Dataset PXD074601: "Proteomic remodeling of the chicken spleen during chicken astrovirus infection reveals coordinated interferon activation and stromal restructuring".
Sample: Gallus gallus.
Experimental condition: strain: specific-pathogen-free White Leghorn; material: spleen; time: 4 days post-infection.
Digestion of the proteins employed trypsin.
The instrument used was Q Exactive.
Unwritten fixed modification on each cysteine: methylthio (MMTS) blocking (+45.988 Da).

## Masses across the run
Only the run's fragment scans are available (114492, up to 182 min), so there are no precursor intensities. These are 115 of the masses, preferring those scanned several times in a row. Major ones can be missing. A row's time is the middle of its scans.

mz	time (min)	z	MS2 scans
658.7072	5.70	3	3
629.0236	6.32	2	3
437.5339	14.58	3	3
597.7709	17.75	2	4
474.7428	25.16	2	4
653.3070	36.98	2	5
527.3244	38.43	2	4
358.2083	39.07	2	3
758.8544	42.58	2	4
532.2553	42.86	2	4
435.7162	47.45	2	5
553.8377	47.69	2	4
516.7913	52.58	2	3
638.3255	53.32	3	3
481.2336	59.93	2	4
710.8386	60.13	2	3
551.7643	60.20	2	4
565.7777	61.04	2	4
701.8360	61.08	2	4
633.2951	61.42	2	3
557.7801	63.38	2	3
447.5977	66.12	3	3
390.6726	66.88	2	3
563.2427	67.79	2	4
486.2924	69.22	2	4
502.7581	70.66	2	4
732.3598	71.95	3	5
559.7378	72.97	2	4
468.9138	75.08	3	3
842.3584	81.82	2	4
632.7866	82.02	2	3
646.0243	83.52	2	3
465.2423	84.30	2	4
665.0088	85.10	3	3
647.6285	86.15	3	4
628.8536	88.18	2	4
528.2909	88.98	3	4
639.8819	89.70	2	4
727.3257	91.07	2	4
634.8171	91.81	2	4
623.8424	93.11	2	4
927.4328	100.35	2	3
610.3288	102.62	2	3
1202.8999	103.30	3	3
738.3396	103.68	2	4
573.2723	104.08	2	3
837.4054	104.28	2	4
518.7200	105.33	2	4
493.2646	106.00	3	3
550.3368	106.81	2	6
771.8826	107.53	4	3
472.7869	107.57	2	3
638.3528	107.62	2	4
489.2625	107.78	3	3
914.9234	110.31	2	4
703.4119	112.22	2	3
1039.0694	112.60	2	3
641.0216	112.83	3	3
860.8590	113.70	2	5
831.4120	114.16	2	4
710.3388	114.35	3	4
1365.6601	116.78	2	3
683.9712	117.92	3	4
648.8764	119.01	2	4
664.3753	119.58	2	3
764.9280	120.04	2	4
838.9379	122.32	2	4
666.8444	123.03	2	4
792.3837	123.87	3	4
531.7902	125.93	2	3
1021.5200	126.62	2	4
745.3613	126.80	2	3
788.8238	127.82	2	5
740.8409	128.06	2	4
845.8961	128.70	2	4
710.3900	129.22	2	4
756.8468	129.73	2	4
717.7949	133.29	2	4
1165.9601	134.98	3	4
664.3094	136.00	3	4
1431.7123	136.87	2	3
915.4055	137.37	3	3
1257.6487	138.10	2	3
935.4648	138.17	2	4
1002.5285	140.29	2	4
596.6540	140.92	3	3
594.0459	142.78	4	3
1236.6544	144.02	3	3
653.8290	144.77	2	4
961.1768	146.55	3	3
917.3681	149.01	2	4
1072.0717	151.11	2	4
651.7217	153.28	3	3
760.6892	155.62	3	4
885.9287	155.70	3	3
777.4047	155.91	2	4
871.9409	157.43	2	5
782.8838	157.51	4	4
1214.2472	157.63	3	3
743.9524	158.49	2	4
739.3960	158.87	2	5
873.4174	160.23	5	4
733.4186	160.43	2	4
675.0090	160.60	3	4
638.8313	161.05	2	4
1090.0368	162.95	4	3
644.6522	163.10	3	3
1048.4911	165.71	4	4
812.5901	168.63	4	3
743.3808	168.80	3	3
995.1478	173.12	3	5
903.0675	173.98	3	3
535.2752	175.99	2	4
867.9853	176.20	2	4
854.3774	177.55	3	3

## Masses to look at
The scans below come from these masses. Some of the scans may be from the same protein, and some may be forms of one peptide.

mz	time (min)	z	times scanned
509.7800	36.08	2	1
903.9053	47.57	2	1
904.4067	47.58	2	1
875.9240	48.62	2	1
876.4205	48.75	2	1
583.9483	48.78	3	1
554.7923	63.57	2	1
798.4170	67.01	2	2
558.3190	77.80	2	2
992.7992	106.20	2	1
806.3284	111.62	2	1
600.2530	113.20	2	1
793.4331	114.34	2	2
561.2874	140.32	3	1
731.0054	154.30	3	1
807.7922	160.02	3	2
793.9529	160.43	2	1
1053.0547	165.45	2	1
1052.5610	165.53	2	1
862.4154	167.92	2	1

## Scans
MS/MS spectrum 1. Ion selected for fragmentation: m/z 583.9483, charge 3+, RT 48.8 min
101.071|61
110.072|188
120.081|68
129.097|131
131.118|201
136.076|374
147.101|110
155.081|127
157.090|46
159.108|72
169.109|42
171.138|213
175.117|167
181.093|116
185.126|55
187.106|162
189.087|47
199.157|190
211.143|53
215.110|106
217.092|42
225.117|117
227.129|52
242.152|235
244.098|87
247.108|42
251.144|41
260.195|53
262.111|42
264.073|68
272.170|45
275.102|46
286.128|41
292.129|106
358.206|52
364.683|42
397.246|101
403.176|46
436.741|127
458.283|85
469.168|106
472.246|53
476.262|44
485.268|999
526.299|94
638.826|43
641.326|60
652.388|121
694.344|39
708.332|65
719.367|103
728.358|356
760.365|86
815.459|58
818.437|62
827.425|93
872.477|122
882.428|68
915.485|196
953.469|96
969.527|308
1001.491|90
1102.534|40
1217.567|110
Suggested sequence: LQYQDTSSVSDEHLK
Posterior probability: 99%
Peak annotations:
101.071|61 "immonium Q"
110.072|188 "immonium H"
120.081|68 "none"
129.097|131 "none"
131.118|201 "none"
136.076|374 "immonium Y"
147.101|110 "none"
155.081|127 "none"
157.090|46 "none"
159.108|72 "none"
169.109|42 "none"
171.138|213 "none"
175.117|167 "none"
181.093|116 "none"
185.126|55 "none"
187.106|162 "none"
189.087|47 "none"
199.157|190 "none"
211.143|53 "none"
215.110|106 "none"
217.092|42 "none"
225.117|117 "none"
227.129|52 "none"
242.152|235 "b2"
244.098|87 "none"
247.108|42 "none"
251.144|41 "none"
260.195|53 "y2"
262.111|42 "none"
264.073|68 "none"
272.170|45 "none"
275.102|46 "none"
286.128|41 "none"
292.129|106 "none"
358.206|52 "none"
364.683|42 "y6++"
397.246|101 "none"
403.176|46 "none"
436.741|127 "none"
458.283|85 "none"
469.168|106 "internal SDEH"
472.246|53 "none"
476.262|44 "none"
485.268|999 "none"
526.299|94 "y4"
638.826|43 "none"
641.326|60 "y5"
652.388|121 "none"
694.344|39 "none"
708.332|65 "none"
719.367|103 "none"
728.358|356 "y6"
760.365|86 "none"
815.459|58 "none"
818.437|62 "none"
827.425|93 "y7"
872.477|122 "none"
882.428|68 "none"
915.485|196 "none"
953.469|96 "none"
969.527|308 "none"
1001.491|90 "y9"
1102.534|40 "y10"
1217.567|110 "y11"

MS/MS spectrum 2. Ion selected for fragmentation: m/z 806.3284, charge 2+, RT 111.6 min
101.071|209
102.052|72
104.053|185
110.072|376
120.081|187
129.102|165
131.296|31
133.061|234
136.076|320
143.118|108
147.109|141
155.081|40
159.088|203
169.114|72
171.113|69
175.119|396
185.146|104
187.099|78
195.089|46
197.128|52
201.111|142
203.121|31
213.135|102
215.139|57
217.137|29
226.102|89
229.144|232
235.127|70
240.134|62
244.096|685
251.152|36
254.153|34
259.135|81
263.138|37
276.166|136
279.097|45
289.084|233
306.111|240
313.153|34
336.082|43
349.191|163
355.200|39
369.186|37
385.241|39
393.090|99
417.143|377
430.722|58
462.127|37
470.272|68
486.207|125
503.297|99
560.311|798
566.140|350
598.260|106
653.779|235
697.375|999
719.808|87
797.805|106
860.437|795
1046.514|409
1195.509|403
Suggested sequence: [Acetyl]-MDQCWYHGNITR
Posterior probability: 99%
Peak annotations:
101.071|209 "immonium Q"
102.052|72 "none"
104.053|185 "immonium M"
110.072|376 "immonium H"
120.081|187 "none"
129.102|165 "none"
131.296|31 "none"
133.061|234 "none"
136.076|320 "immonium Y"
143.118|108 "none"
147.109|141 "none"
155.081|40 "none"
159.088|203 "none"
169.114|72 "none"
171.113|69 "none"
175.119|396 "y1"
185.146|104 "none"
187.099|78 "none"
195.089|46 "internal HG"
197.128|52 "internal IT-H2O"
201.111|142 "none"
203.121|31 "none"
213.135|102 "none"
215.139|57 "internal IT"
217.137|29 "none"
226.102|89 "none"
229.144|232 "none"
235.127|70 "none"
240.134|62 "none"
244.096|685 "none"
251.152|36 "none"
254.153|34 "none"
259.135|81 "none"
263.138|37 "none"
276.166|136 "y2"
279.097|45 "none"
289.084|233 "b2"
306.111|240 "none"
313.153|34 "none"
336.082|43 "internal CW"
349.191|163 "y6++"
355.200|39 "none"
369.186|37 "none"
385.241|39 "none"
393.090|99 "internal DQC"
417.143|377 "b3"
430.722|58 "y7++"
462.127|37 "none"
470.272|68 "none"
486.207|125 "none"
503.297|99 "y4"
560.311|798 "y5"
566.140|350 "b4"
598.260|106 "y9++"
653.779|235 "y10-NH3++"
697.375|999 "y6"
719.808|87 "y11++"
797.805|106 "precursor-NH3++"
860.437|795 "y7"
1046.514|409 "y8"
1195.509|403 "y9"

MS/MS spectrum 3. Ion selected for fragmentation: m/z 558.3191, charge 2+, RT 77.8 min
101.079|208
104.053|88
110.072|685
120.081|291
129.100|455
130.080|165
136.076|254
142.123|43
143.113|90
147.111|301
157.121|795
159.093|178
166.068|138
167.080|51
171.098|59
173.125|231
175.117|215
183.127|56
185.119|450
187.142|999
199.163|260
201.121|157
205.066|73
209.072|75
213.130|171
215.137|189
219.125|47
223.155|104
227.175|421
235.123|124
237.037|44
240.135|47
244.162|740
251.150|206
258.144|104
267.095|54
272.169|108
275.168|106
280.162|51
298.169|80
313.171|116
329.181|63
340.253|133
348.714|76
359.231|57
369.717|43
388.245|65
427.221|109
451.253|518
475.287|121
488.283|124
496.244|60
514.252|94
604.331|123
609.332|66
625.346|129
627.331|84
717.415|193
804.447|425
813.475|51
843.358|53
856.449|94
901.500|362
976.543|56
Suggested sequence: TLPSLESIQK
Posterior probability: 99%
Peak annotations:
101.079|208 "none"
104.053|88 "none"
110.072|685 "none"
120.081|291 "none"
129.100|455 "none"
130.080|165 "none"
136.076|254 "none"
142.123|43 "none"
143.113|90 "none"
147.111|301 "y1"
157.121|795 "none"
159.093|178 "none"
166.068|138 "none"
167.080|51 "none"
171.098|59 "none"
173.125|231 "none"
175.117|215 "none"
183.127|56 "none"
185.119|450 "none"
187.142|999 "a2"
199.163|260 "none"
201.121|157 "none"
205.066|73 "none"
209.072|75 "none"
213.130|171 "none"
215.137|189 "b2"
219.125|47 "none"
223.155|104 "none"
227.175|421 "none"
235.123|124 "none"
237.037|44 "none"
240.135|47 "none"
244.162|740 "none"
251.150|206 "none"
258.144|104 "y2-NH3"
267.095|54 "none"
272.169|108 "none"
275.168|106 "y2"
280.162|51 "none"
298.169|80 "none"
313.171|116 "none"
329.181|63 "internal SIQ"
340.253|133 "none"
348.714|76 "none"
359.231|57 "none"
369.717|43 "none"
388.245|65 "none"
427.221|109 "internal PSLE"
451.253|518 "y8++"
475.287|121 "y4"
488.283|124 "none"
496.244|60 "none"
514.252|94 "internal PSLES"
604.331|123 "y5"
609.332|66 "none"
625.346|129 "none"
627.331|84 "internal PSLESI"
717.415|193 "y6"
804.447|425 "y7"
813.475|51 "none"
843.358|53 "none"
856.449|94 "none"
901.500|362 "y8"
976.543|56 "none"

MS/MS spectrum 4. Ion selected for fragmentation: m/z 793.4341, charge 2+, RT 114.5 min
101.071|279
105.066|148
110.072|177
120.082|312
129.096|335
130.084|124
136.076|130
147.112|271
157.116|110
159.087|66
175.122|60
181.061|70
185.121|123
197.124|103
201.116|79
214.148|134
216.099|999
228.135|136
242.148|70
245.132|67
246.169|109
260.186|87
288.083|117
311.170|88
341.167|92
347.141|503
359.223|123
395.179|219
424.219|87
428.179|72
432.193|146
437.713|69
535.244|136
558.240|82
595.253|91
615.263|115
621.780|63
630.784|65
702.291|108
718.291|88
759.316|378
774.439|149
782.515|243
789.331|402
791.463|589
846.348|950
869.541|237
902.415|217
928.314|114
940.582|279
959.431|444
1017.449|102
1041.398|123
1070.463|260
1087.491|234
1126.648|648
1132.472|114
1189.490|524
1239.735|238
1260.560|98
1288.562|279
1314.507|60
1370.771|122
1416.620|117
Suggested sequence: SQMLGEASPVNIVLK
Posterior probability: 99%
Peak annotations:
101.071|279 "immonium Q"
105.066|148 "none"
110.072|177 "none"
120.082|312 "none"
129.096|335 "none"
130.084|124 "y1-NH3"
136.076|130 "none"
147.112|271 "y1"
157.116|110 "none"
159.087|66 "none"
175.122|60 "none"
181.061|70 "none"
185.121|123 "none"
197.124|103 "none"
201.116|79 "none"
214.148|134 "none"
216.099|999 "b2"
228.135|136 "none"
242.148|70 "none"
245.132|67 "none"
246.169|109 "none"
260.186|87 "none"
288.083|117 "none"
311.170|88 "internal PVN"
341.167|92 "none"
347.141|503 "b3"
359.223|123 "none"
395.179|219 "none"
424.219|87 "none"
428.179|72 "none"
432.193|146 "none"
437.713|69 "none"
535.244|136 "none"
558.240|82 "none"
595.253|91 "none"
615.263|115 "none"
621.780|63 "none"
630.784|65 "none"
702.291|108 "none"
718.291|88 "none"
759.316|378 "none"
774.439|149 "none"
782.515|243 "y7"
789.331|402 "none"
791.463|589 "none"
846.348|950 "none"
869.541|237 "y8"
902.415|217 "none"
928.314|114 "none"
940.582|279 "y9"
959.431|444 "none"
1017.449|102 "none"
1041.398|123 "none"
1070.463|260 "none"
1087.491|234 "none"
1126.648|648 "y11"
1132.472|114 "none"
1189.490|524 "none"
1239.735|238 "y12"
1260.560|98 "none"
1288.562|279 "none"
1314.507|60 "none"
1370.771|122 "y13"
1416.620|117 "none"

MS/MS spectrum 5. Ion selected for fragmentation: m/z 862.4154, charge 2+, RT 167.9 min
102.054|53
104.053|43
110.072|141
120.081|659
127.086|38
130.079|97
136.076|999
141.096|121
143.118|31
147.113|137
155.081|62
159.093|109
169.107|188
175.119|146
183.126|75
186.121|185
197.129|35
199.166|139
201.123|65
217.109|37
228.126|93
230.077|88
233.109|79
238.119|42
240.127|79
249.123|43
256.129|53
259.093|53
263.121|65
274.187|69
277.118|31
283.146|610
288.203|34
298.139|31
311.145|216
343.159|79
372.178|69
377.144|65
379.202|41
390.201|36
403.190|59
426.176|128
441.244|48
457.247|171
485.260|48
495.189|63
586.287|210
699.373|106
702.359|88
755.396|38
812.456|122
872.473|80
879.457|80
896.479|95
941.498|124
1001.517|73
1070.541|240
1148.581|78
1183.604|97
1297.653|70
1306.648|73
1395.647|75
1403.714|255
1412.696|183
Suggested sequence: YFDNLEELIEFYK picked at isotope +1
Posterior probability: 99%
Peak annotations:
102.054|53 "immonium E"
104.053|43 "none"
110.072|141 "none"
120.081|659 "immonium F"
127.086|38 "none"
130.079|97 "none"
136.076|999 "immonium Y"
141.096|121 "none"
143.118|31 "none"
147.113|137 "y1"
155.081|62 "none"
159.093|109 "none"
169.107|188 "none"
175.119|146 "none"
183.126|75 "none"
186.121|185 "none"
197.129|35 "none"
199.166|139 "none"
201.123|65 "none"
217.109|37 "none"
228.126|93 "none"
230.077|88 "internal DN"
233.109|79 "none"
238.119|42 "none"
240.127|79 "none"
249.123|43 "internal EF-CO"
256.129|53 "none"
259.093|53 "internal EE"
263.121|65 "none"
274.187|69 "none"
277.118|31 "internal EF"
283.146|610 "a2"
288.203|34 "none"
298.139|31 "none"
311.145|216 "none"
343.159|79 "internal DNL"
372.178|69 "internal LEE"
377.144|65 "internal FDN"
379.202|41 "none"
390.201|36 "internal IEF"
403.190|59 "none"
426.176|128 "none"
441.244|48 "none"
457.247|171 "y3"
485.260|48 "internal LEEL"
495.189|63 "none"
586.287|210 "y4"
699.373|106 "y5"
702.359|88 "none"
755.396|38 "none"
812.456|122 "y6"
872.473|80 "none"
879.457|80 "none"
896.479|95 "none"
941.498|124 "y7"
1001.517|73 "none"
1070.541|240 "y8"
1148.581|78 "none"
1183.604|97 "none"
1297.653|70 "none"
1306.648|73 "none"
1395.647|75 "b11-H2O"
1403.714|255 "none"
1412.696|183 "y11"

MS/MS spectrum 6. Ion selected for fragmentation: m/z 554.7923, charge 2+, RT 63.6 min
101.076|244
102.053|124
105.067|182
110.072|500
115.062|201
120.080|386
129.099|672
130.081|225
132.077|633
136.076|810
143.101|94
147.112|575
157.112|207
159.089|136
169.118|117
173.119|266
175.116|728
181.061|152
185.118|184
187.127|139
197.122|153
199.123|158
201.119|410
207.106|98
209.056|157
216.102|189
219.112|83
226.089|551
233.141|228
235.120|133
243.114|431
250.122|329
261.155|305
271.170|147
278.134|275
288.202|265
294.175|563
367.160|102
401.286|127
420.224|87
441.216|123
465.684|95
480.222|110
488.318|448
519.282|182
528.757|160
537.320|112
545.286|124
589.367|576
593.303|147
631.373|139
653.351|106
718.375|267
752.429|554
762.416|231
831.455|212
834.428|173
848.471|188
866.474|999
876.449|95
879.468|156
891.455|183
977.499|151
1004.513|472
Suggested sequence: NQNYTSILR
Posterior probability: 99%
Peak annotations:
101.076|244 "none"
102.053|124 "none"
105.067|182 "none"
110.072|500 "none"
115.062|201 "none"
120.080|386 "none"
129.099|672 "none"
130.081|225 "none"
132.077|633 "none"
136.076|810 "immonium Y"
143.101|94 "none"
147.112|575 "none"
157.112|207 "none"
159.089|136 "none"
169.118|117 "none"
173.119|266 "none"
175.116|728 "y1"
181.061|152 "none"
185.118|184 "none"
187.127|139 "none"
197.122|153 "none"
199.123|158 "none"
201.119|410 "none"
207.106|98 "none"
209.056|157 "none"
216.102|189 "none"
219.112|83 "none"
226.089|551 "none"
233.141|228 "none"
235.120|133 "none"
243.114|431 "none"
250.122|329 "none"
261.155|305 "none"
271.170|147 "none"
278.134|275 "none"
288.202|265 "y2"
294.175|563 "none"
367.160|102 "none"
401.286|127 "y3"
420.224|87 "none"
441.216|123 "none"
465.684|95 "none"
480.222|110 "none"
488.318|448 "y4"
519.282|182 "none"
528.757|160 "none"
537.320|112 "none"
545.286|124 "none"
589.367|576 "y5"
593.303|147 "none"
631.373|139 "none"
653.351|106 "none"
718.375|267 "none"
752.429|554 "y6"
762.416|231 "none"
831.455|212 "none"
834.428|173 "none"
848.471|188 "none"
866.474|999 "y7"
876.449|95 "none"
879.468|156 "none"
891.455|183 "none"
977.499|151 "y8-NH3"
1004.513|472 "none"

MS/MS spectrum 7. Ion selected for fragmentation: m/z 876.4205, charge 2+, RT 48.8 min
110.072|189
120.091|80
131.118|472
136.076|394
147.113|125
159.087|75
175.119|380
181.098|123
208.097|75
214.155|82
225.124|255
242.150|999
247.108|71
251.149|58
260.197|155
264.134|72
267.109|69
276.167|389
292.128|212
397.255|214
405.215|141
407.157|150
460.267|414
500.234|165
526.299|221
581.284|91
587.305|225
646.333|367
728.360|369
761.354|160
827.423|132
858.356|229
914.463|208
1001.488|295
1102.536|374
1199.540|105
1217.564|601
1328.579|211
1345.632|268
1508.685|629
Suggested sequence: LQYQDTSSVSDEHLK picked at isotope +2
Posterior probability: 99%
Peak annotations:
110.072|189 "immonium H"
120.091|80 "none"
131.118|472 "none"
136.076|394 "immonium Y"
147.113|125 "y1"
159.087|75 "none"
175.119|380 "none"
181.098|123 "none"
208.097|75 "none"
214.155|82 "a2"
225.124|255 "b2-NH3"
242.150|999 "b2"
247.108|71 "none"
251.149|58 "internal HL"
260.197|155 "y2"
264.134|72 "internal QY-CO"
267.109|69 "internal EH"
276.167|389 "none"
292.128|212 "internal QY"
397.255|214 "y3"
405.215|141 "b3"
407.157|150 "internal YQD"
460.267|414 "none"
500.234|165 "none"
526.299|221 "y4"
581.284|91 "none"
587.305|225 "none"
646.333|367 "none"
728.360|369 "y6"
761.354|160 "none"
827.423|132 "y7"
858.356|229 "none"
914.463|208 "y8"
1001.488|295 "y9"
1102.536|374 "y10"
1199.540|105 "y11-H2O"
1217.564|601 "y11"
1328.579|211 "y12-NH3"
1345.632|268 "y12"
1508.685|629 "y13"

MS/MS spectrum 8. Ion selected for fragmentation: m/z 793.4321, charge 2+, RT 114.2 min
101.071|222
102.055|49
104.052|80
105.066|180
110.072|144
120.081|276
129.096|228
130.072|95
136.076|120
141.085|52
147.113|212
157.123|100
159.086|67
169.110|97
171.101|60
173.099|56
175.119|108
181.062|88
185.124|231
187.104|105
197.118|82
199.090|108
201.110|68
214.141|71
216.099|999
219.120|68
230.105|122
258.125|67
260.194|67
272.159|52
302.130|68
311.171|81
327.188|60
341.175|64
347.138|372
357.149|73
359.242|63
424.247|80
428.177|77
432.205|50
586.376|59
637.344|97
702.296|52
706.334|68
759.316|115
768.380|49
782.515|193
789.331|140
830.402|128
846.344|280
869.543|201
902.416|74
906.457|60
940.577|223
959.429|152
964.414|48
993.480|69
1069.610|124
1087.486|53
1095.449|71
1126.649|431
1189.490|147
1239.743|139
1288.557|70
The same precursor as scan 4 and at about the same time. The peaks in common include scan 4's b2, b3, y1, y7, y8, y9, y11 and y12.
Suggested sequence: SQMLGEASPVNIVLK
Posterior probability: 99%
Peak annotations:
101.071|222 "immonium Q"
102.055|49 "immonium E"
104.052|80 "immonium M"
105.066|180 "none"
110.072|144 "none"
120.081|276 "none"
129.096|228 "none"
130.072|95 "none"
136.076|120 "none"
141.085|52 "none"
147.113|212 "y1"
157.123|100 "none"
159.086|67 "none"
169.110|97 "none"
171.101|60 "none"
173.099|56 "none"
175.119|108 "none"
181.062|88 "none"
185.124|231 "none"
187.104|105 "none"
197.118|82 "none"
199.090|108 "none"
201.110|68 "none"
214.141|71 "none"
216.099|999 "b2"
219.120|68 "none"
230.105|122 "none"
258.125|67 "none"
260.194|67 "y2"
272.159|52 "none"
302.130|68 "none"
311.171|81 "internal PVN"
327.188|60 "none"
341.175|64 "none"
347.138|372 "b3"
357.149|73 "none"
359.242|63 "none"
424.247|80 "none"
428.177|77 "none"
432.205|50 "none"
586.376|59 "none"
637.344|97 "none"
702.296|52 "none"
706.334|68 "none"
759.316|115 "none"
768.380|49 "none"
782.515|193 "y7"
789.331|140 "none"
830.402|128 "none"
846.344|280 "none"
869.543|201 "y8"
902.416|74 "none"
906.457|60 "none"
940.577|223 "y9"
959.429|152 "none"
964.414|48 "none"
993.480|69 "none"
1069.610|124 "y10"
1087.486|53 "none"
1095.449|71 "none"
1126.649|431 "y11"
1189.490|147 "none"
1239.743|139 "y12"
1288.557|70 "none"

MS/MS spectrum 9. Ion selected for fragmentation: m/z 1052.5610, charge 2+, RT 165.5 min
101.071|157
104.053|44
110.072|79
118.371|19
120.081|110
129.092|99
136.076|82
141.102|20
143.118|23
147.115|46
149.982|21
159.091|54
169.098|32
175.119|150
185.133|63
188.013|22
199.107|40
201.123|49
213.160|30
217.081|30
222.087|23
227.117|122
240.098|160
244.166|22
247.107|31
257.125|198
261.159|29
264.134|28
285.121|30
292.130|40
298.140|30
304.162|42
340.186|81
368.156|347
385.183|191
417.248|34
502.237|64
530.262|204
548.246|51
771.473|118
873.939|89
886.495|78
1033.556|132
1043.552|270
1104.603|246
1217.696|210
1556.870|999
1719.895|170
Suggested sequence: QQQYPELLAFDQLLIER
Posterior probability: 99%
Peak annotations:
101.071|157 "a1"
104.053|44 "none"
110.072|79 "none"
118.371|19 "none"
120.081|110 "immonium F"
129.092|99 "none"
136.076|82 "immonium Y"
141.102|20 "none"
143.118|23 "none"
147.115|46 "none"
149.982|21 "none"
159.091|54 "none"
169.098|32 "none"
175.119|150 "y1"
185.133|63 "none"
188.013|22 "none"
199.107|40 "none"
201.123|49 "none"
213.160|30 "none"
217.081|30 "none"
222.087|23 "none"
227.117|122 "none"
240.098|160 "b2-NH3"
244.166|22 "none"
247.107|31 "none"
257.125|198 "b2"
261.159|29 "none"
264.134|28 "internal QY-CO"
285.121|30 "none"
292.130|40 "internal QY"
298.140|30 "none"
304.162|42 "y2"
340.186|81 "internal PEL"
368.156|347 "b3-NH3"
385.183|191 "b3"
417.248|34 "y3"
502.237|64 "none"
530.262|204 "none"
548.246|51 "b4"
771.473|118 "y6"
873.939|89 "none"
886.495|78 "y7"
1033.556|132 "none"
1043.552|270 "precursor-H2O++"
1104.603|246 "y9"
1217.696|210 "y10"
1556.870|999 "y13"
1719.895|170 "none"

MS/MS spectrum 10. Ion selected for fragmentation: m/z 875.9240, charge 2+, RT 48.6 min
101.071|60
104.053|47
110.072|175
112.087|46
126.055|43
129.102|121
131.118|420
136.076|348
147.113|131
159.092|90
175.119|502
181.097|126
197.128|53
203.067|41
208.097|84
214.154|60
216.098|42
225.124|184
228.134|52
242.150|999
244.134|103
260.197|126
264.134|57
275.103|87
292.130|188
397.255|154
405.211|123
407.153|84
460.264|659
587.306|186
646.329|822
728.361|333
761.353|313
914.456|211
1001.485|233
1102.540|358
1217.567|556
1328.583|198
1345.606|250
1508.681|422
Suggested sequence: LQYQDTSSVSDEHLK picked at isotope +1
Posterior probability: 99%
Peak annotations:
101.071|60 "immonium Q"
104.053|47 "none"
110.072|175 "immonium H"
112.087|46 "none"
126.055|43 "none"
129.102|121 "y1-H2O"
131.118|420 "none"
136.076|348 "immonium Y"
147.113|131 "y1"
159.092|90 "none"
175.119|502 "none"
181.097|126 "none"
197.128|53 "none"
203.067|41 "internal SD"
208.097|84 "none"
214.154|60 "a2"
216.098|42 "none"
225.124|184 "b2-NH3"
228.134|52 "none"
242.150|999 "b2"
244.134|103 "none"
260.197|126 "y2"
264.134|57 "internal QY-CO"
275.103|87 "none"
292.130|188 "internal QY"
397.255|154 "y3"
405.211|123 "b3"
407.153|84 "internal YQD"
460.264|659 "none"
587.306|186 "none"
646.329|822 "none"
728.361|333 "y6"
761.353|313 "none"
914.456|211 "y8"
1001.485|233 "y9"
1102.540|358 "y10"
1217.567|556 "y11"
1328.583|198 "y12-NH3"
1345.606|250 "y12"
1508.681|422 "y13"

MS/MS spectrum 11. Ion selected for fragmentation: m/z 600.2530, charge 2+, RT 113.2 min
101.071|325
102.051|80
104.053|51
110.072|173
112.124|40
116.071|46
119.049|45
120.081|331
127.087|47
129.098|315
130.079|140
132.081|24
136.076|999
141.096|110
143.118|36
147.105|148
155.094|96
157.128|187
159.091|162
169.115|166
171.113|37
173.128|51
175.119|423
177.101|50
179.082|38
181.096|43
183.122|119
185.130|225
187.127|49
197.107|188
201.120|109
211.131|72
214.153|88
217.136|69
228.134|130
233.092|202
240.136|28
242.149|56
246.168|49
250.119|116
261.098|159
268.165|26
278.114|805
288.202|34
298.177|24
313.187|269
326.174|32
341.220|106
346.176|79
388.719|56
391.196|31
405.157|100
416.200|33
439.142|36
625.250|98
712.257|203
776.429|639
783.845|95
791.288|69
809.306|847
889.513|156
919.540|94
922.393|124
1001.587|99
Suggested sequence: YNLPSWCDR
Posterior probability: 99%
Peak annotations:
101.071|325 "none"
102.051|80 "none"
104.053|51 "none"
110.072|173 "none"
112.124|40 "none"
116.071|46 "none"
119.049|45 "none"
120.081|331 "none"
127.087|47 "none"
129.098|315 "none"
130.079|140 "none"
132.081|24 "none"
136.076|999 "immonium Y"
141.096|110 "none"
143.118|36 "none"
147.105|148 "none"
155.094|96 "none"
157.128|187 "none"
159.091|162 "immonium W"
169.115|166 "none"
171.113|37 "none"
173.128|51 "none"
175.119|423 "y1"
177.101|50 "none"
179.082|38 "none"
181.096|43 "none"
183.122|119 "none"
185.130|225 "none"
187.127|49 "none"
197.107|188 "none"
201.120|109 "none"
211.131|72 "none"
214.153|88 "none"
217.136|69 "none"
228.134|130 "none"
233.092|202 "none"
240.136|28 "none"
242.149|56 "none"
246.168|49 "none"
250.119|116 "a2"
261.098|159 "none"
268.165|26 "none"
278.114|805 "b2"
288.202|34 "none"
298.177|24 "internal LPS"
313.187|269 "none"
326.174|32 "none"
341.220|106 "none"
346.176|79 "none"
388.719|56 "none"
391.196|31 "b3"
405.157|100 "y6++"
416.200|33 "none"
439.142|36 "y3"
625.250|98 "none"
712.257|203 "y5"
776.429|639 "none"
783.845|95 "none"
791.288|69 "y6-H2O"
809.306|847 "y6"
889.513|156 "none"
919.540|94 "none"
922.393|124 "y7"
1001.587|99 "none"

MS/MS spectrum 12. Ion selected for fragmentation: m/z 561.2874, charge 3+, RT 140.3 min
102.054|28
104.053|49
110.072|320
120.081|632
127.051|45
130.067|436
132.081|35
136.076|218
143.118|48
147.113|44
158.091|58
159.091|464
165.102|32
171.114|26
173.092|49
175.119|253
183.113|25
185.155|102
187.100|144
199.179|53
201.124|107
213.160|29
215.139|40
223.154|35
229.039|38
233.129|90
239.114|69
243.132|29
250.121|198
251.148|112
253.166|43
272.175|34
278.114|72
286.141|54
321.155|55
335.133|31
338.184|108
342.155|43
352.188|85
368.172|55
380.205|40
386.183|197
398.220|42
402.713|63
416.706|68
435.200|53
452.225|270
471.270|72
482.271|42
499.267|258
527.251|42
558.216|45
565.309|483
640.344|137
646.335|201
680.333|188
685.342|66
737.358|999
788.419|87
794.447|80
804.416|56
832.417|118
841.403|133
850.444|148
Suggested sequence: FTHLFWLGDLNYR
Posterior probability: 99%
Peak annotations:
102.054|28 "none"
104.053|49 "none"
110.072|320 "immonium H"
120.081|632 "immonium F"
127.051|45 "none"
130.067|436 "none"
132.081|35 "none"
136.076|218 "immonium Y"
143.118|48 "internal LG-CO"
147.113|44 "none"
158.091|58 "y1-NH3"
159.091|464 "immonium W"
165.102|32 "none"
171.114|26 "internal LG"
173.092|49 "none"
175.119|253 "y1"
183.113|25 "none"
185.155|102 "none"
187.100|144 "none"
199.179|53 "none"
201.124|107 "none"
213.160|29 "none"
215.139|40 "none"
223.154|35 "internal HL-CO"
229.039|38 "none"
233.129|90 "none"
239.114|69 "internal TH"
243.132|29 "none"
250.121|198 "internal NY-CO"
251.148|112 "internal HL"
253.166|43 "none"
272.175|34 "none"
278.114|72 "internal NY"
286.141|54 "internal LGD"
321.155|55 "y2-NH3"
335.133|31 "none"
338.184|108 "y2"
342.155|43 "none"
352.188|85 "none"
368.172|55 "b3-H2O"
380.205|40 "none"
386.183|197 "b3"
398.220|42 "internal HLF"
402.713|63 "none"
416.706|68 "b6++"
435.200|53 "y3-NH3"
452.225|270 "y3"
471.270|72 "a4"
482.271|42 "none"
499.267|258 "b4"
527.251|42 "none"
558.216|45 "none"
565.309|483 "y4"
640.344|137 "none"
646.335|201 "b5"
680.333|188 "y5"
685.342|66 "none"
737.358|999 "y6"
788.419|87 "none"
794.447|80 "none"
804.416|56 "a6"
832.417|118 "b6"
841.403|133 "none"
850.444|148 "y7"

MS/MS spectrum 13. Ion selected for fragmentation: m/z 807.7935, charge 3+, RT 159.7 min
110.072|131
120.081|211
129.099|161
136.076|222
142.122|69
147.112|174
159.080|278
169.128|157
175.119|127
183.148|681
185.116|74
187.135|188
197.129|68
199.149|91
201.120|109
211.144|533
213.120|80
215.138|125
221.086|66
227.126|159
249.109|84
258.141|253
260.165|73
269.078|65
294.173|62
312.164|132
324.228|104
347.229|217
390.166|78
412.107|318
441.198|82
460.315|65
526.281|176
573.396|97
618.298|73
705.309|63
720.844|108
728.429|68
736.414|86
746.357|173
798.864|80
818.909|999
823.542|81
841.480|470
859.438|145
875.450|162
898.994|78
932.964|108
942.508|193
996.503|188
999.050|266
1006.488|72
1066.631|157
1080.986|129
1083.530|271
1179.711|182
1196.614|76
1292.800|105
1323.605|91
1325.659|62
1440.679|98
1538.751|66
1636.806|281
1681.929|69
Suggested sequence: LTPIISDPEYLLDQHILISIK
Posterior probability: 99%
Peak annotations:
110.072|131 "immonium H"
120.081|211 "none"
129.099|161 "none"
136.076|222 "immonium Y"
142.122|69 "none"
147.112|174 "y1"
159.080|278 "none"
169.128|157 "none"
175.119|127 "none"
183.148|681 "none"
185.116|74 "none"
187.135|188 "none"
197.129|68 "b2-H2O"
199.149|91 "none"
201.120|109 "none"
211.144|533 "none"
213.120|80 "none"
215.138|125 "b2"
221.086|66 "none"
227.126|159 "none"
249.109|84 "none"
258.141|253 "none"
260.165|73 "none"
269.078|65 "none"
294.173|62 "none"
312.164|132 "none"
324.228|104 "internal PII"
347.229|217 "y3"
390.166|78 "internal PEY"
412.107|318 "none"
441.198|82 "none"
460.315|65 "y4"
526.281|176 "none"
573.396|97 "y5"
618.298|73 "none"
705.309|63 "none"
720.844|108 "none"
728.429|68 "y12++"
736.414|86 "y19+++"
746.357|173 "none"
798.864|80 "none"
818.909|999 "none"
823.542|81 "y7"
841.480|470 "y14++"
859.438|145 "b15-H2O++"
875.450|162 "none"
898.994|78 "y15++"
932.964|108 "none"
942.508|193 "y16++"
996.503|188 "none"
999.050|266 "y17++"
1006.488|72 "none"
1066.631|157 "y9"
1080.986|129 "none"
1083.530|271 "none"
1179.711|182 "y10"
1196.614|76 "none"
1292.800|105 "y11"
1323.605|91 "none"
1325.659|62 "none"
1440.679|98 "none"
1538.751|66 "none"
1636.806|281 "none"
1681.929|69 "y14"
Another precursor seems to contribute: TGVCFDIPVDELSHIQEQWR/3 at m/z 806.71, with y1 175.119, y4 618.298, y5 746.357, y7 996.503, y8 1083.530, y9 1196.614, y10 1325.659, y11 1440.679, y13 1636.806

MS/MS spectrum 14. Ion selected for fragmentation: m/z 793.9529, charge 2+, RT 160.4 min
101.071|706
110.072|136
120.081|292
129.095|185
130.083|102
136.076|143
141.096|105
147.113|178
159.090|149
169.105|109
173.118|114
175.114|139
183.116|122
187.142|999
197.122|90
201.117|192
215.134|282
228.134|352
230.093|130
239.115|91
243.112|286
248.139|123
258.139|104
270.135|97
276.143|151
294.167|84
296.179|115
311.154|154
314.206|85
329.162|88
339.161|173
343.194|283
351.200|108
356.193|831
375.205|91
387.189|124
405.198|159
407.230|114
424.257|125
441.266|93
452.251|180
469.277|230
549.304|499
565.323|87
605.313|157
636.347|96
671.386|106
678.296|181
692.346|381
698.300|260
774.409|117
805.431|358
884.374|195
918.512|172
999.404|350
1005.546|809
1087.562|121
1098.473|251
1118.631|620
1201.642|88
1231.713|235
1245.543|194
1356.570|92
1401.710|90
Suggested sequence: LNQLISLLSSIEEK
Posterior probability: 99%
Peak annotations:
101.071|706 "immonium Q"
110.072|136 "none"
120.081|292 "none"
129.095|185 "none"
130.083|102 "none"
136.076|143 "none"
141.096|105 "none"
147.113|178 "y1"
159.090|149 "none"
169.105|109 "none"
173.118|114 "none"
175.114|139 "none"
183.116|122 "none"
187.142|999 "none"
197.122|90 "none"
201.117|192 "none"
215.134|282 "none"
228.134|352 "b2"
230.093|130 "none"
239.115|91 "none"
243.112|286 "none"
248.139|123 "none"
258.139|104 "none"
270.135|97 "none"
276.143|151 "none"
294.167|84 "none"
296.179|115 "none"
311.154|154 "none"
314.206|85 "internal LIS"
329.162|88 "none"
339.161|173 "none"
343.194|283 "none"
351.200|108 "none"
356.193|831 "b3"
375.205|91 "none"
387.189|124 "y3-H2O"
405.198|159 "y3"
407.230|114 "none"
424.257|125 "none"
441.266|93 "none"
452.251|180 "b4-NH3"
469.277|230 "b4"
549.304|499 "none"
565.323|87 "none"
605.313|157 "y5"
636.347|96 "none"
671.386|106 "y12-H2O++"
678.296|181 "none"
692.346|381 "y6"
698.300|260 "none"
774.409|117 "none"
805.431|358 "y7"
884.374|195 "none"
918.512|172 "y8"
999.404|350 "none"
1005.546|809 "y9"
1087.562|121 "none"
1098.473|251 "none"
1118.631|620 "y10"
1201.642|88 "none"
1231.713|235 "y11"
1245.543|194 "none"
1356.570|92 "none"
1401.710|90 "none"
Another precursor seems to contribute: TIQFVDWCPTGFK/2 at m/z 794.37, with y3 351.200, y5 549.304, y6 698.300, y7 884.374, y8 999.404, y9 1098.473, y10 1245.543

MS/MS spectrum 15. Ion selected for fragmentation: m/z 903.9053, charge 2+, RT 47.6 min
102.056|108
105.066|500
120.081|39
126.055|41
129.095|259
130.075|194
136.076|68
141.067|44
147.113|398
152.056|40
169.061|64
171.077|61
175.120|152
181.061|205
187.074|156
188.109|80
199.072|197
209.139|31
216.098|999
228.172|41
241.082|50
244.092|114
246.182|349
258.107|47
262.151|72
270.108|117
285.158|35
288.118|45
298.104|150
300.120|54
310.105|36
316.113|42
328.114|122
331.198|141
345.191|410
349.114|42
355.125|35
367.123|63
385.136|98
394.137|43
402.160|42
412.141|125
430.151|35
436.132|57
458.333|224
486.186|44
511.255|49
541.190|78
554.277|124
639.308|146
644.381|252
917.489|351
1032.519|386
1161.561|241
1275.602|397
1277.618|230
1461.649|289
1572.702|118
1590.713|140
Suggested sequence: SQEGENEDGSEGELVVK picked at isotope +1
Posterior probability: 99%
Peak annotations:
102.056|108 "immonium E"
105.066|500 "none"
120.081|39 "none"
126.055|41 "none"
129.095|259 "none"
130.075|194 "none"
136.076|68 "none"
141.067|44 "none"
147.113|398 "y1"
152.056|40 "none"
169.061|64 "none"
171.077|61 "none"
175.120|152 "none"
181.061|205 "none"
187.074|156 "none"
188.109|80 "none"
199.072|197 "b2-NH3"
209.139|31 "none"
216.098|999 "b2"
228.172|41 "y2-H2O"
241.082|50 "none"
244.092|114 "internal EN"
246.182|349 "y2"
258.107|47 "internal QE"
262.151|72 "none"
270.108|117 "none"
285.158|35 "none"
288.118|45 "none"
298.104|150 "internal EGE-H2O"
300.120|54 "none"
310.105|36 "none"
316.113|42 "internal EGE"
328.114|122 "b3-NH3"
331.198|141 "none"
345.191|410 "none"
349.114|42 "none"
355.125|35 "none"
367.123|63 "none"
385.136|98 "b4-NH3"
394.137|43 "none"
402.160|42 "b4"
412.141|125 "none"
430.151|35 "none"
436.132|57 "none"
458.333|224 "y4"
486.186|44 "none"
511.255|49 "none"
541.190|78 "none"
554.277|124 "none"
639.308|146 "none"
644.381|252 "none"
917.489|351 "y9"
1032.519|386 "y10"
1161.561|241 "y11"
1275.602|397 "y12"
1277.618|230 "none"
1461.649|289 "y14"
1572.702|118 "y15-H2O"
1590.713|140 "y15"

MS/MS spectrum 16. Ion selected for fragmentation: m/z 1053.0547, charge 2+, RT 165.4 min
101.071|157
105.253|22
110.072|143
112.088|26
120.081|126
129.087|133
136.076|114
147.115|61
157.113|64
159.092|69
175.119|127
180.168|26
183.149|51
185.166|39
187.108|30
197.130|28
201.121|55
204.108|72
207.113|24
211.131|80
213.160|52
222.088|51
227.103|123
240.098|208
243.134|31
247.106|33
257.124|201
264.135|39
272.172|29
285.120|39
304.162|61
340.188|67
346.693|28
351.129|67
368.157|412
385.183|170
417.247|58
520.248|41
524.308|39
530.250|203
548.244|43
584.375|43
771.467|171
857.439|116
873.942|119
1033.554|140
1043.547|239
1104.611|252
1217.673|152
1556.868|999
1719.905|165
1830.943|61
Suggested sequence: QQQYPELLAFDQLLIER picked at isotope +1
Posterior probability: 99%
Peak annotations:
101.071|157 "a1"
105.253|22 "none"
110.072|143 "none"
112.088|26 "immonium R-NH3"
120.081|126 "immonium F"
129.087|133 "none"
136.076|114 "immonium Y"
147.115|61 "none"
157.113|64 "none"
159.092|69 "none"
175.119|127 "y1"
180.168|26 "none"
183.149|51 "none"
185.166|39 "none"
187.108|30 "none"
197.130|28 "none"
201.121|55 "none"
204.108|72 "none"
207.113|24 "none"
211.131|80 "none"
213.160|52 "none"
222.088|51 "none"
227.103|123 "internal PE"
240.098|208 "b2-NH3"
243.134|31 "internal EL"
247.106|33 "none"
257.124|201 "b2"
264.135|39 "none"
272.172|29 "none"
285.120|39 "none"
304.162|61 "y2"
340.188|67 "internal PEL"
346.693|28 "none"
351.129|67 "none"
368.157|412 "b3-NH3"
385.183|170 "b3"
417.247|58 "y3"
520.248|41 "a4"
524.308|39 "internal PELLA"
530.250|203 "none"
548.244|43 "b4"
584.375|43 "none"
771.467|171 "y6"
857.439|116 "none"
873.942|119 "none"
1033.554|140 "y8"
1043.547|239 "precursor-H2O++"
1104.611|252 "y9"
1217.673|152 "y10"
1556.868|999 "y13"
1719.905|165 "y14"
1830.943|61 "y15-NH3"

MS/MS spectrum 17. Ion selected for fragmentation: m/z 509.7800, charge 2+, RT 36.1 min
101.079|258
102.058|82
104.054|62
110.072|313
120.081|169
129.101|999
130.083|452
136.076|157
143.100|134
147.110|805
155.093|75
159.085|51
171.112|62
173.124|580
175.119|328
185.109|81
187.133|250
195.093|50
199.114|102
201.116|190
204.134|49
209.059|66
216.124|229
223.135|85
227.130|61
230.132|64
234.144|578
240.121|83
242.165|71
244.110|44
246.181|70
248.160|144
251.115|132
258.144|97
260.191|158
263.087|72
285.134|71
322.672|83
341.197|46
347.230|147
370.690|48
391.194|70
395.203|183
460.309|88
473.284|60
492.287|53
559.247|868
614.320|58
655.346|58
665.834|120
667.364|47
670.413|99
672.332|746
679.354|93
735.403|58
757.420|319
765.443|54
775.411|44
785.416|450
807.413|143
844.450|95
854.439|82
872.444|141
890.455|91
Suggested sequence: SRAEDLLSK
Posterior probability: 99%
Peak annotations:
101.079|258 "none"
102.058|82 "none"
104.054|62 "none"
110.072|313 "none"
120.081|169 "none"
129.101|999 "y1-H2O"
130.083|452 "none"
136.076|157 "none"
143.100|134 "none"
147.110|805 "y1"
155.093|75 "none"
159.085|51 "none"
171.112|62 "none"
173.124|580 "none"
175.119|328 "none"
185.109|81 "none"
187.133|250 "none"
195.093|50 "none"
199.114|102 "none"
201.116|190 "none"
204.134|49 "none"
209.059|66 "none"
216.124|229 "none"
223.135|85 "none"
227.130|61 "none"
230.132|64 "none"
234.144|578 "y2"
240.121|83 "none"
242.165|71 "none"
244.110|44 "none"
246.181|70 "none"
248.160|144 "none"
251.115|132 "none"
258.144|97 "none"
260.191|158 "none"
263.087|72 "none"
285.134|71 "none"
322.672|83 "none"
341.197|46 "none"
347.230|147 "y3"
370.690|48 "none"
391.194|70 "none"
395.203|183 "none"
460.309|88 "y4"
473.284|60 "none"
492.287|53 "none"
559.247|868 "b5"
614.320|58 "none"
655.346|58 "none"
665.834|120 "none"
667.364|47 "none"
670.413|99 "none"
672.332|746 "b6"
679.354|93 "none"
735.403|58 "none"
757.420|319 "y7-H2O"
765.443|54 "none"
775.411|44 "y7"
785.416|450 "b7"
807.413|143 "none"
844.450|95 "a8"
854.439|82 "b8-H2O"
872.444|141 "b8"
890.455|91 "none"

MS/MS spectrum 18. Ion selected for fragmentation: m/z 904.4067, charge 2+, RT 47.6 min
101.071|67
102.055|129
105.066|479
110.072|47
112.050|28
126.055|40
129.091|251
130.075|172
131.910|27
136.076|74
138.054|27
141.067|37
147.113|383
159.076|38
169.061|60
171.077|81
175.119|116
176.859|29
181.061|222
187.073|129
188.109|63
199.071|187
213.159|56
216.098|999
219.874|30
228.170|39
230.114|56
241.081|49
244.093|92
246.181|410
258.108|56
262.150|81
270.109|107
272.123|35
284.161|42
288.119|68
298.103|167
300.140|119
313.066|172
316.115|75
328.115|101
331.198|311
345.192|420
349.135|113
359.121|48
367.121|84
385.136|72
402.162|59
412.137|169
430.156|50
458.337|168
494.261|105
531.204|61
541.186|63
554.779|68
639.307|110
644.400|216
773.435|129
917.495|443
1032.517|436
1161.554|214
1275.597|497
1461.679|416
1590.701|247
Suggested sequence: SQEGENEDGSEGELVVK picked at isotope +2
Posterior probability: 99%
Peak annotations:
101.071|67 "immonium Q"
102.055|129 "immonium E"
105.066|479 "none"
110.072|47 "none"
112.050|28 "none"
126.055|40 "none"
129.091|251 "none"
130.075|172 "none"
131.910|27 "none"
136.076|74 "none"
138.054|27 "none"
141.067|37 "none"
147.113|383 "y1"
159.076|38 "internal EG-CO"
169.061|60 "internal EG-H2O"
171.077|81 "none"
175.119|116 "none"
176.859|29 "none"
181.061|222 "none"
187.073|129 "internal EG"
188.109|63 "none"
199.071|187 "b2-NH3"
213.159|56 "internal LV"
216.098|999 "b2"
219.874|30 "none"
228.170|39 "y2-H2O"
230.114|56 "internal QE-CO"
241.081|49 "none"
244.093|92 "internal EN"
246.181|410 "y2"
258.108|56 "internal QE"
262.150|81 "none"
270.109|107 "none"
272.123|35 "none"
284.161|42 "none"
288.119|68 "none"
298.103|167 "internal EGE-H2O"
300.140|119 "none"
313.066|172 "none"
316.115|75 "internal EGE"
328.115|101 "b3-NH3"
331.198|311 "none"
345.192|420 "none"
349.135|113 "none"
359.121|48 "internal NED"
367.121|84 "none"
385.136|72 "b4-NH3"
402.162|59 "b4"
412.137|169 "none"
430.156|50 "internal EGEN"
458.337|168 "y4"
494.261|105 "none"
531.204|61 "b5"
541.186|63 "none"
554.779|68 "none"
639.307|110 "none"
644.400|216 "y6"
773.435|129 "y7"
917.495|443 "y9"
1032.517|436 "y10"
1161.554|214 "y11"
1275.597|497 "y12"
1461.679|416 "y14"
1590.701|247 "y15"

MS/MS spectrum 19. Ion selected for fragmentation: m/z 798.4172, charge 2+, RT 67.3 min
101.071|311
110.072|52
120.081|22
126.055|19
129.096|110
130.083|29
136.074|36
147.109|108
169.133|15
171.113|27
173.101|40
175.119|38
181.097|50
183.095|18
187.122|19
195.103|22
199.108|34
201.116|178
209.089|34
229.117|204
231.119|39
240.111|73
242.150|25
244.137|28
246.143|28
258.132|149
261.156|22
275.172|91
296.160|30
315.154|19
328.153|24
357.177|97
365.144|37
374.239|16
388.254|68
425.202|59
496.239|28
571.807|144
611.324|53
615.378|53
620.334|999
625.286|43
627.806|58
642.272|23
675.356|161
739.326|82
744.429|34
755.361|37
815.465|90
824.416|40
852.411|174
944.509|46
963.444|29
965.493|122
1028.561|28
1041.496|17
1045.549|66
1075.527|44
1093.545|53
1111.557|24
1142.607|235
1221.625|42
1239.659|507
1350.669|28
Suggested sequence: VEQPPTEAENIIQK
Posterior probability: 99%
Peak annotations:
101.071|311 "immonium Q"
110.072|52 "none"
120.081|22 "none"
126.055|19 "none"
129.096|110 "none"
130.083|29 "none"
136.074|36 "none"
147.109|108 "none"
169.133|15 "none"
171.113|27 "internal PT-CO"
173.101|40 "none"
175.119|38 "none"
181.097|50 "internal PT-H2O"
183.095|18 "none"
187.122|19 "none"
195.103|22 "none"
199.108|34 "internal PT"
201.116|178 "none"
209.089|34 "none"
229.117|204 "b2"
231.119|39 "none"
240.111|73 "none"
242.150|25 "internal IQ"
244.137|28 "none"
246.143|28 "none"
258.132|149 "none"
261.156|22 "none"
275.172|91 "y2"
296.160|30 "internal PPT"
315.154|19 "none"
328.153|24 "internal PTE"
357.177|97 "b3"
365.144|37 "none"
374.239|16 "none"
388.254|68 "y3"
425.202|59 "internal PPTE"
496.239|28 "internal PPTEA"
571.807|144 "y10++"
611.324|53 "y11-H2O++"
615.378|53 "y5"
620.334|999 "y11++"
625.286|43 "internal PPTEAE"
627.806|58 "none"
642.272|23 "internal PTEAEN"
675.356|161 "y12-H2O++"
739.326|82 "none"
744.429|34 "y6"
755.361|37 "none"
815.465|90 "y7"
824.416|40 "a8"
852.411|174 "b8"
944.509|46 "y8"
963.444|29 "b9-H2O"
965.493|122 "none"
1028.561|28 "none"
1041.496|17 "none"
1045.549|66 "y9"
1075.527|44 "none"
1093.545|53 "none"
1111.557|24 "none"
1142.607|235 "y10"
1221.625|42 "none"
1239.659|507 "y11"
1350.669|28 "none"

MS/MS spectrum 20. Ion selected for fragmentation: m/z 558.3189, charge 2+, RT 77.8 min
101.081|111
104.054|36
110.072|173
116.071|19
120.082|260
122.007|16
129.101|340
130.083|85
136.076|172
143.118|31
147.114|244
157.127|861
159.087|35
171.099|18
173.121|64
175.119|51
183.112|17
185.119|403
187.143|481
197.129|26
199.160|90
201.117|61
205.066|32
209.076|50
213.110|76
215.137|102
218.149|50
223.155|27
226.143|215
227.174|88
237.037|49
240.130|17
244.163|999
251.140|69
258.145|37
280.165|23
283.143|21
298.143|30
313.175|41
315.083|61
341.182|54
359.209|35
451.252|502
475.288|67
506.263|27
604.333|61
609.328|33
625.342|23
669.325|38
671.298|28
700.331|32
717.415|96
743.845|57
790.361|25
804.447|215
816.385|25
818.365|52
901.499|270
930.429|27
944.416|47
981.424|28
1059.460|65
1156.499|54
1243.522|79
The same precursor as scan 3 and at about the same time. Shared peaks include scan 3's b2, y1, y4, y5, y6, y7, y8 and y8++.
Suggested sequence: TLPSLESIQK
Posterior probability: 99%
Peak annotations:
101.081|111 "none"
104.054|36 "none"
110.072|173 "none"
116.071|19 "none"
120.082|260 "none"
122.007|16 "none"
129.101|340 "y1-H2O"
130.083|85 "none"
136.076|172 "none"
143.118|31 "none"
147.114|244 "y1"
157.127|861 "none"
159.087|35 "none"
171.099|18 "none"
173.121|64 "none"
175.119|51 "none"
183.112|17 "none"
185.119|403 "none"
187.143|481 "a2"
197.129|26 "b2-H2O"
199.160|90 "none"
201.117|61 "none"
205.066|32 "none"
209.076|50 "none"
213.110|76 "none"
215.137|102 "b2"
218.149|50 "none"
223.155|27 "none"
226.143|215 "none"
227.174|88 "none"
237.037|49 "none"
240.130|17 "none"
244.163|999 "none"
251.140|69 "none"
258.145|37 "y2-NH3"
280.165|23 "none"
283.143|21 "none"
298.143|30 "none"
313.175|41 "none"
315.083|61 "none"
341.182|54 "none"
359.209|35 "y6++"
451.252|502 "y8++"
475.288|67 "y4"
506.263|27 "none"
604.333|61 "y5"
609.328|33 "none"
625.342|23 "none"
669.325|38 "none"
671.298|28 "none"
700.331|32 "none"
717.415|96 "y6"
743.845|57 "none"
790.361|25 "none"
804.447|215 "y7"
816.385|25 "none"
818.365|52 "none"
901.499|270 "y8"
930.429|27 "none"
944.416|47 "none"
981.424|28 "none"
1059.460|65 "none"
1156.499|54 "none"
1243.522|79 "none"

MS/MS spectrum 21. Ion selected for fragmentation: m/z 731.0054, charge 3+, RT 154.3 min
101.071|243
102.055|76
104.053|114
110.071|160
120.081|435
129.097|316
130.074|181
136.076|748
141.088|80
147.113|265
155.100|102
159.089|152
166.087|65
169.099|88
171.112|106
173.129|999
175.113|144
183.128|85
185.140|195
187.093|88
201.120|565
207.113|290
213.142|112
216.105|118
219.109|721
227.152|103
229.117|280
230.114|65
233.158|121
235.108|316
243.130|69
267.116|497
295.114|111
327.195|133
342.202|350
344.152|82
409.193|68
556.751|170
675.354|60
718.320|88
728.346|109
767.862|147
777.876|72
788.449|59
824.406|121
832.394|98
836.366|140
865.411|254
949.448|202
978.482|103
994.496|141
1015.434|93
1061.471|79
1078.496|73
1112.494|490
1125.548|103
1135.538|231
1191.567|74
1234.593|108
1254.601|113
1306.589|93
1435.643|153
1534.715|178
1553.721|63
Suggested sequence: YMNTQGEIEFLHCFATLK
Posterior probability: 90%
Peak annotations:
101.071|243 "immonium Q"
102.055|76 "immonium E"
104.053|114 "immonium M"
110.071|160 "immonium H"
120.081|435 "immonium F"
129.097|316 "none"
130.074|181 "none"
136.076|748 "immonium Y"
141.088|80 "none"
147.113|265 "y1"
155.100|102 "none"
159.089|152 "none"
166.087|65 "none"
169.099|88 "none"
171.112|106 "none"
173.129|999 "none"
175.113|144 "none"
183.128|85 "none"
185.140|195 "none"
187.093|88 "none"
201.120|565 "none"
207.113|290 "none"
213.142|112 "none"
216.105|118 "none"
219.109|721 "none"
227.152|103 "none"
229.117|280 "none"
230.114|65 "none"
233.158|121 "none"
235.108|316 "none"
243.130|69 "none"
267.116|497 "a2"
295.114|111 "b2"
327.195|133 "none"
342.202|350 "none"
344.152|82 "none"
409.193|68 "none"
556.751|170 "none"
675.354|60 "y11-H2O++"
718.320|88 "none"
728.346|109 "y6"
767.862|147 "none"
777.876|72 "none"
788.449|59 "none"
824.406|121 "none"
832.394|98 "y14-H2O++"
836.366|140 "none"
865.411|254 "y7"
949.448|202 "none"
978.482|103 "y8"
994.496|141 "none"
1015.434|93 "none"
1061.471|79 "none"
1078.496|73 "none"
1112.494|490 "none"
1125.548|103 "y9"
1135.538|231 "none"
1191.567|74 "none"
1234.593|108 "none"
1254.601|113 "y10"
1306.589|93 "none"
1435.643|153 "none"
1534.715|178 "none"
1553.721|63 "y13"

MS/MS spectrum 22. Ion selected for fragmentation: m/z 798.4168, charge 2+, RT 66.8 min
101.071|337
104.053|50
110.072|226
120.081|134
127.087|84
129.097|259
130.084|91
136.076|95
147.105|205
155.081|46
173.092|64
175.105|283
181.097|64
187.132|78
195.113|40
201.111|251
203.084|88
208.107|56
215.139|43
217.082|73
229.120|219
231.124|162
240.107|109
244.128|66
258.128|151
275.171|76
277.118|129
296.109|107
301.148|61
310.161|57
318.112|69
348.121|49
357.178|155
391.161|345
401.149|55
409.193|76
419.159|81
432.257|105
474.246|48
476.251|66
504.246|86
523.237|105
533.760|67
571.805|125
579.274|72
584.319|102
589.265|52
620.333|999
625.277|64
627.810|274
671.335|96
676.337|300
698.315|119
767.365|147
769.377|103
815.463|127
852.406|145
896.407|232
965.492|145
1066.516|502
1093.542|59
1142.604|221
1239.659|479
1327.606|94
The same precursor as scan 19. Shared peaks include scan 19's b3, b8, y2, y7, y10, y10++, y11 and y11++.
Suggested sequence: VEQPPTEAENIIQK
Posterior probability: 90%
Peak annotations:
101.071|337 "immonium Q"
104.053|50 "none"
110.072|226 "none"
120.081|134 "none"
127.087|84 "none"
129.097|259 "none"
130.084|91 "none"
136.076|95 "none"
147.105|205 "none"
155.081|46 "none"
173.092|64 "none"
175.105|283 "none"
181.097|64 "none"
187.132|78 "none"
195.113|40 "none"
201.111|251 "none"
203.084|88 "none"
208.107|56 "none"
215.139|43 "none"
217.082|73 "none"
229.120|219 "b2"
231.124|162 "none"
240.107|109 "none"
244.128|66 "none"
258.128|151 "none"
275.171|76 "y2"
277.118|129 "none"
296.109|107 "none"
301.148|61 "none"
310.161|57 "none"
318.112|69 "none"
348.121|49 "none"
357.178|155 "b3"
391.161|345 "none"
401.149|55 "none"
409.193|76 "none"
419.159|81 "none"
432.257|105 "none"
474.246|48 "none"
476.251|66 "none"
504.246|86 "none"
523.237|105 "none"
533.760|67 "none"
571.805|125 "y10++"
579.274|72 "none"
584.319|102 "none"
589.265|52 "none"
620.333|999 "y11++"
625.277|64 "none"
627.810|274 "none"
671.335|96 "none"
676.337|300 "none"
698.315|119 "none"
767.365|147 "none"
769.377|103 "none"
815.463|127 "y7"
852.406|145 "b8"
896.407|232 "none"
965.492|145 "none"
1066.516|502 "none"
1093.542|59 "none"
1142.604|221 "y10"
1239.659|479 "y11"
1327.606|94 "none"
Another precursor seems to contribute: AMDTLGIEYGDKER/2 at m/z 799.38, with b2 203.084, b3 318.112, b4 419.159, y3 432.257, b6 589.265, y6 767.365, y7 896.407, y9 1066.516

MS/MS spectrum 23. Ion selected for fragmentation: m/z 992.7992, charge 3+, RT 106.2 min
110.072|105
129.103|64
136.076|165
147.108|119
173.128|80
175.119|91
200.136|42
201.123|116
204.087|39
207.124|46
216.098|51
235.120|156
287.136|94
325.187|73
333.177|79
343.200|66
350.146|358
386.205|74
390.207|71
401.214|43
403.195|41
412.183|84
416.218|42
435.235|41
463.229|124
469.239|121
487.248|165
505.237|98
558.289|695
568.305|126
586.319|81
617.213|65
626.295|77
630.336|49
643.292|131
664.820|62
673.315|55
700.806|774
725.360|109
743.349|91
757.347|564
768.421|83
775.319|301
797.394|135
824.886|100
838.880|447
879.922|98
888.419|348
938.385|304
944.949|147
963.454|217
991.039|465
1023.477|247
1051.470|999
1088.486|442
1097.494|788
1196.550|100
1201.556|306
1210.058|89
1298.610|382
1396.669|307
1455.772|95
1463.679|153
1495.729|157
Suggested sequence: TRDDTADYIPHDIYVIGTQEDPQGEK
Posterior probability: 90%
Peak annotations:
110.072|105 "immonium H"
129.103|64 "y1-H2O"
136.076|165 "immonium Y"
147.108|119 "none"
173.128|80 "none"
175.119|91 "none"
200.136|42 "none"
201.123|116 "none"
204.087|39 "none"
207.124|46 "internal PH-CO"
216.098|51 "none"
235.120|156 "internal PH"
287.136|94 "internal GTQ"
325.187|73 "none"
333.177|79 "y3"
343.200|66 "none"
350.146|358 "internal PHD"
386.205|74 "none"
390.207|71 "none"
401.214|43 "none"
403.195|41 "none"
412.183|84 "internal PQGE"
416.218|42 "none"
435.235|41 "none"
463.229|124 "internal IPHD"
469.239|121 "none"
487.248|165 "none"
505.237|98 "none"
558.289|695 "y5"
568.305|126 "none"
586.319|81 "none"
617.213|65 "none"
626.295|77 "internal PHDIY"
630.336|49 "none"
643.292|131 "b11++"
664.820|62 "none"
673.315|55 "y6"
700.806|774 "b12++"
725.360|109 "internal PHDIYV"
743.349|91 "none"
757.347|564 "b13++"
768.421|83 "none"
775.319|301 "b7"
797.394|135 "none"
824.886|100 "none"
838.880|447 "b14++"
879.922|98 "none"
888.419|348 "b15++"
938.385|304 "b8"
944.949|147 "b16++"
963.454|217 "y17++"
991.039|465 "none"
1023.477|247 "a9"
1051.470|999 "b9"
1088.486|442 "y10"
1097.494|788 "none"
1196.550|100 "none"
1201.556|306 "y11"
1210.058|89 "b21++"
1298.610|382 "none"
1396.669|307 "none"
1455.772|95 "none"
1463.679|153 "y13"
1495.729|157 "none"

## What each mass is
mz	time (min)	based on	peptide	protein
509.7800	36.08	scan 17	SRAEDLLSK	INPP5D
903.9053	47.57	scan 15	SQEGENEDGSEGELVVK picked at isotope +1	INPP5D
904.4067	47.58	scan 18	SQEGENEDGSEGELVVK picked at isotope +2	INPP5D
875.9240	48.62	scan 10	LQYQDTSSVSDEHLK picked at isotope +1	INPP5D
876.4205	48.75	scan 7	LQYQDTSSVSDEHLK picked at isotope +2	INPP5D
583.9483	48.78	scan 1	LQYQDTSSVSDEHLK	INPP5D
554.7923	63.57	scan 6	NQNYTSILR	INPP5D
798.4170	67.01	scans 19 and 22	VEQPPTEAENIIQK	INPP5D
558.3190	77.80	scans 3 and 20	TLPSLESIQK	INPP5D
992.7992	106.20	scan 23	TRDDTADYIPHDIYVIGTQEDPQGEK	INPP5D
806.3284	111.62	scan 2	[Acetyl]-MDQCWYHGNITR	INPP5D
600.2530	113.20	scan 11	YNLPSWCDR	INPP5D
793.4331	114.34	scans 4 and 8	SQMLGEASPVNIVLK	INPP5D
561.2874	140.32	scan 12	FTHLFWLGDLNYR	INPP5D
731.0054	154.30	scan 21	YMNTQGEIEFLHCFATLK	INPP5D
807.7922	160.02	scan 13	LTPIISDPEYLLDQHILISIK	INPP5D
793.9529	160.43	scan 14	LNQLISLLSSIEEK	INPP5D
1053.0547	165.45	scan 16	QQQYPELLAFDQLLIER picked at isotope +1	INPP5D
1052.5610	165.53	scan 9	QQQYPELLAFDQLLIER	INPP5D
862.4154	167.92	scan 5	YFDNLEELIEFYK picked at isotope +1	INPP5D

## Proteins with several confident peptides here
- Scans 1, 2, 3, 4, 5, 6, 7, 8, 9, 10, 11, 12, 13, 14, 15, 16, 17, 18, 19, 20, 21, 22 and 23: 16 peptides of phosphatidylinositol-3,4,5-trisphosphate 5-phosphatase (INPP5D, A0A8V0ZTL7). These scans cover residues 1-21, 75-87, 167-181, 226-235, 249-277, 433-458, 552-560, 578-604, 607-623, 665-673, 723-740, 762-778 and 786-806 of its 1214 residues.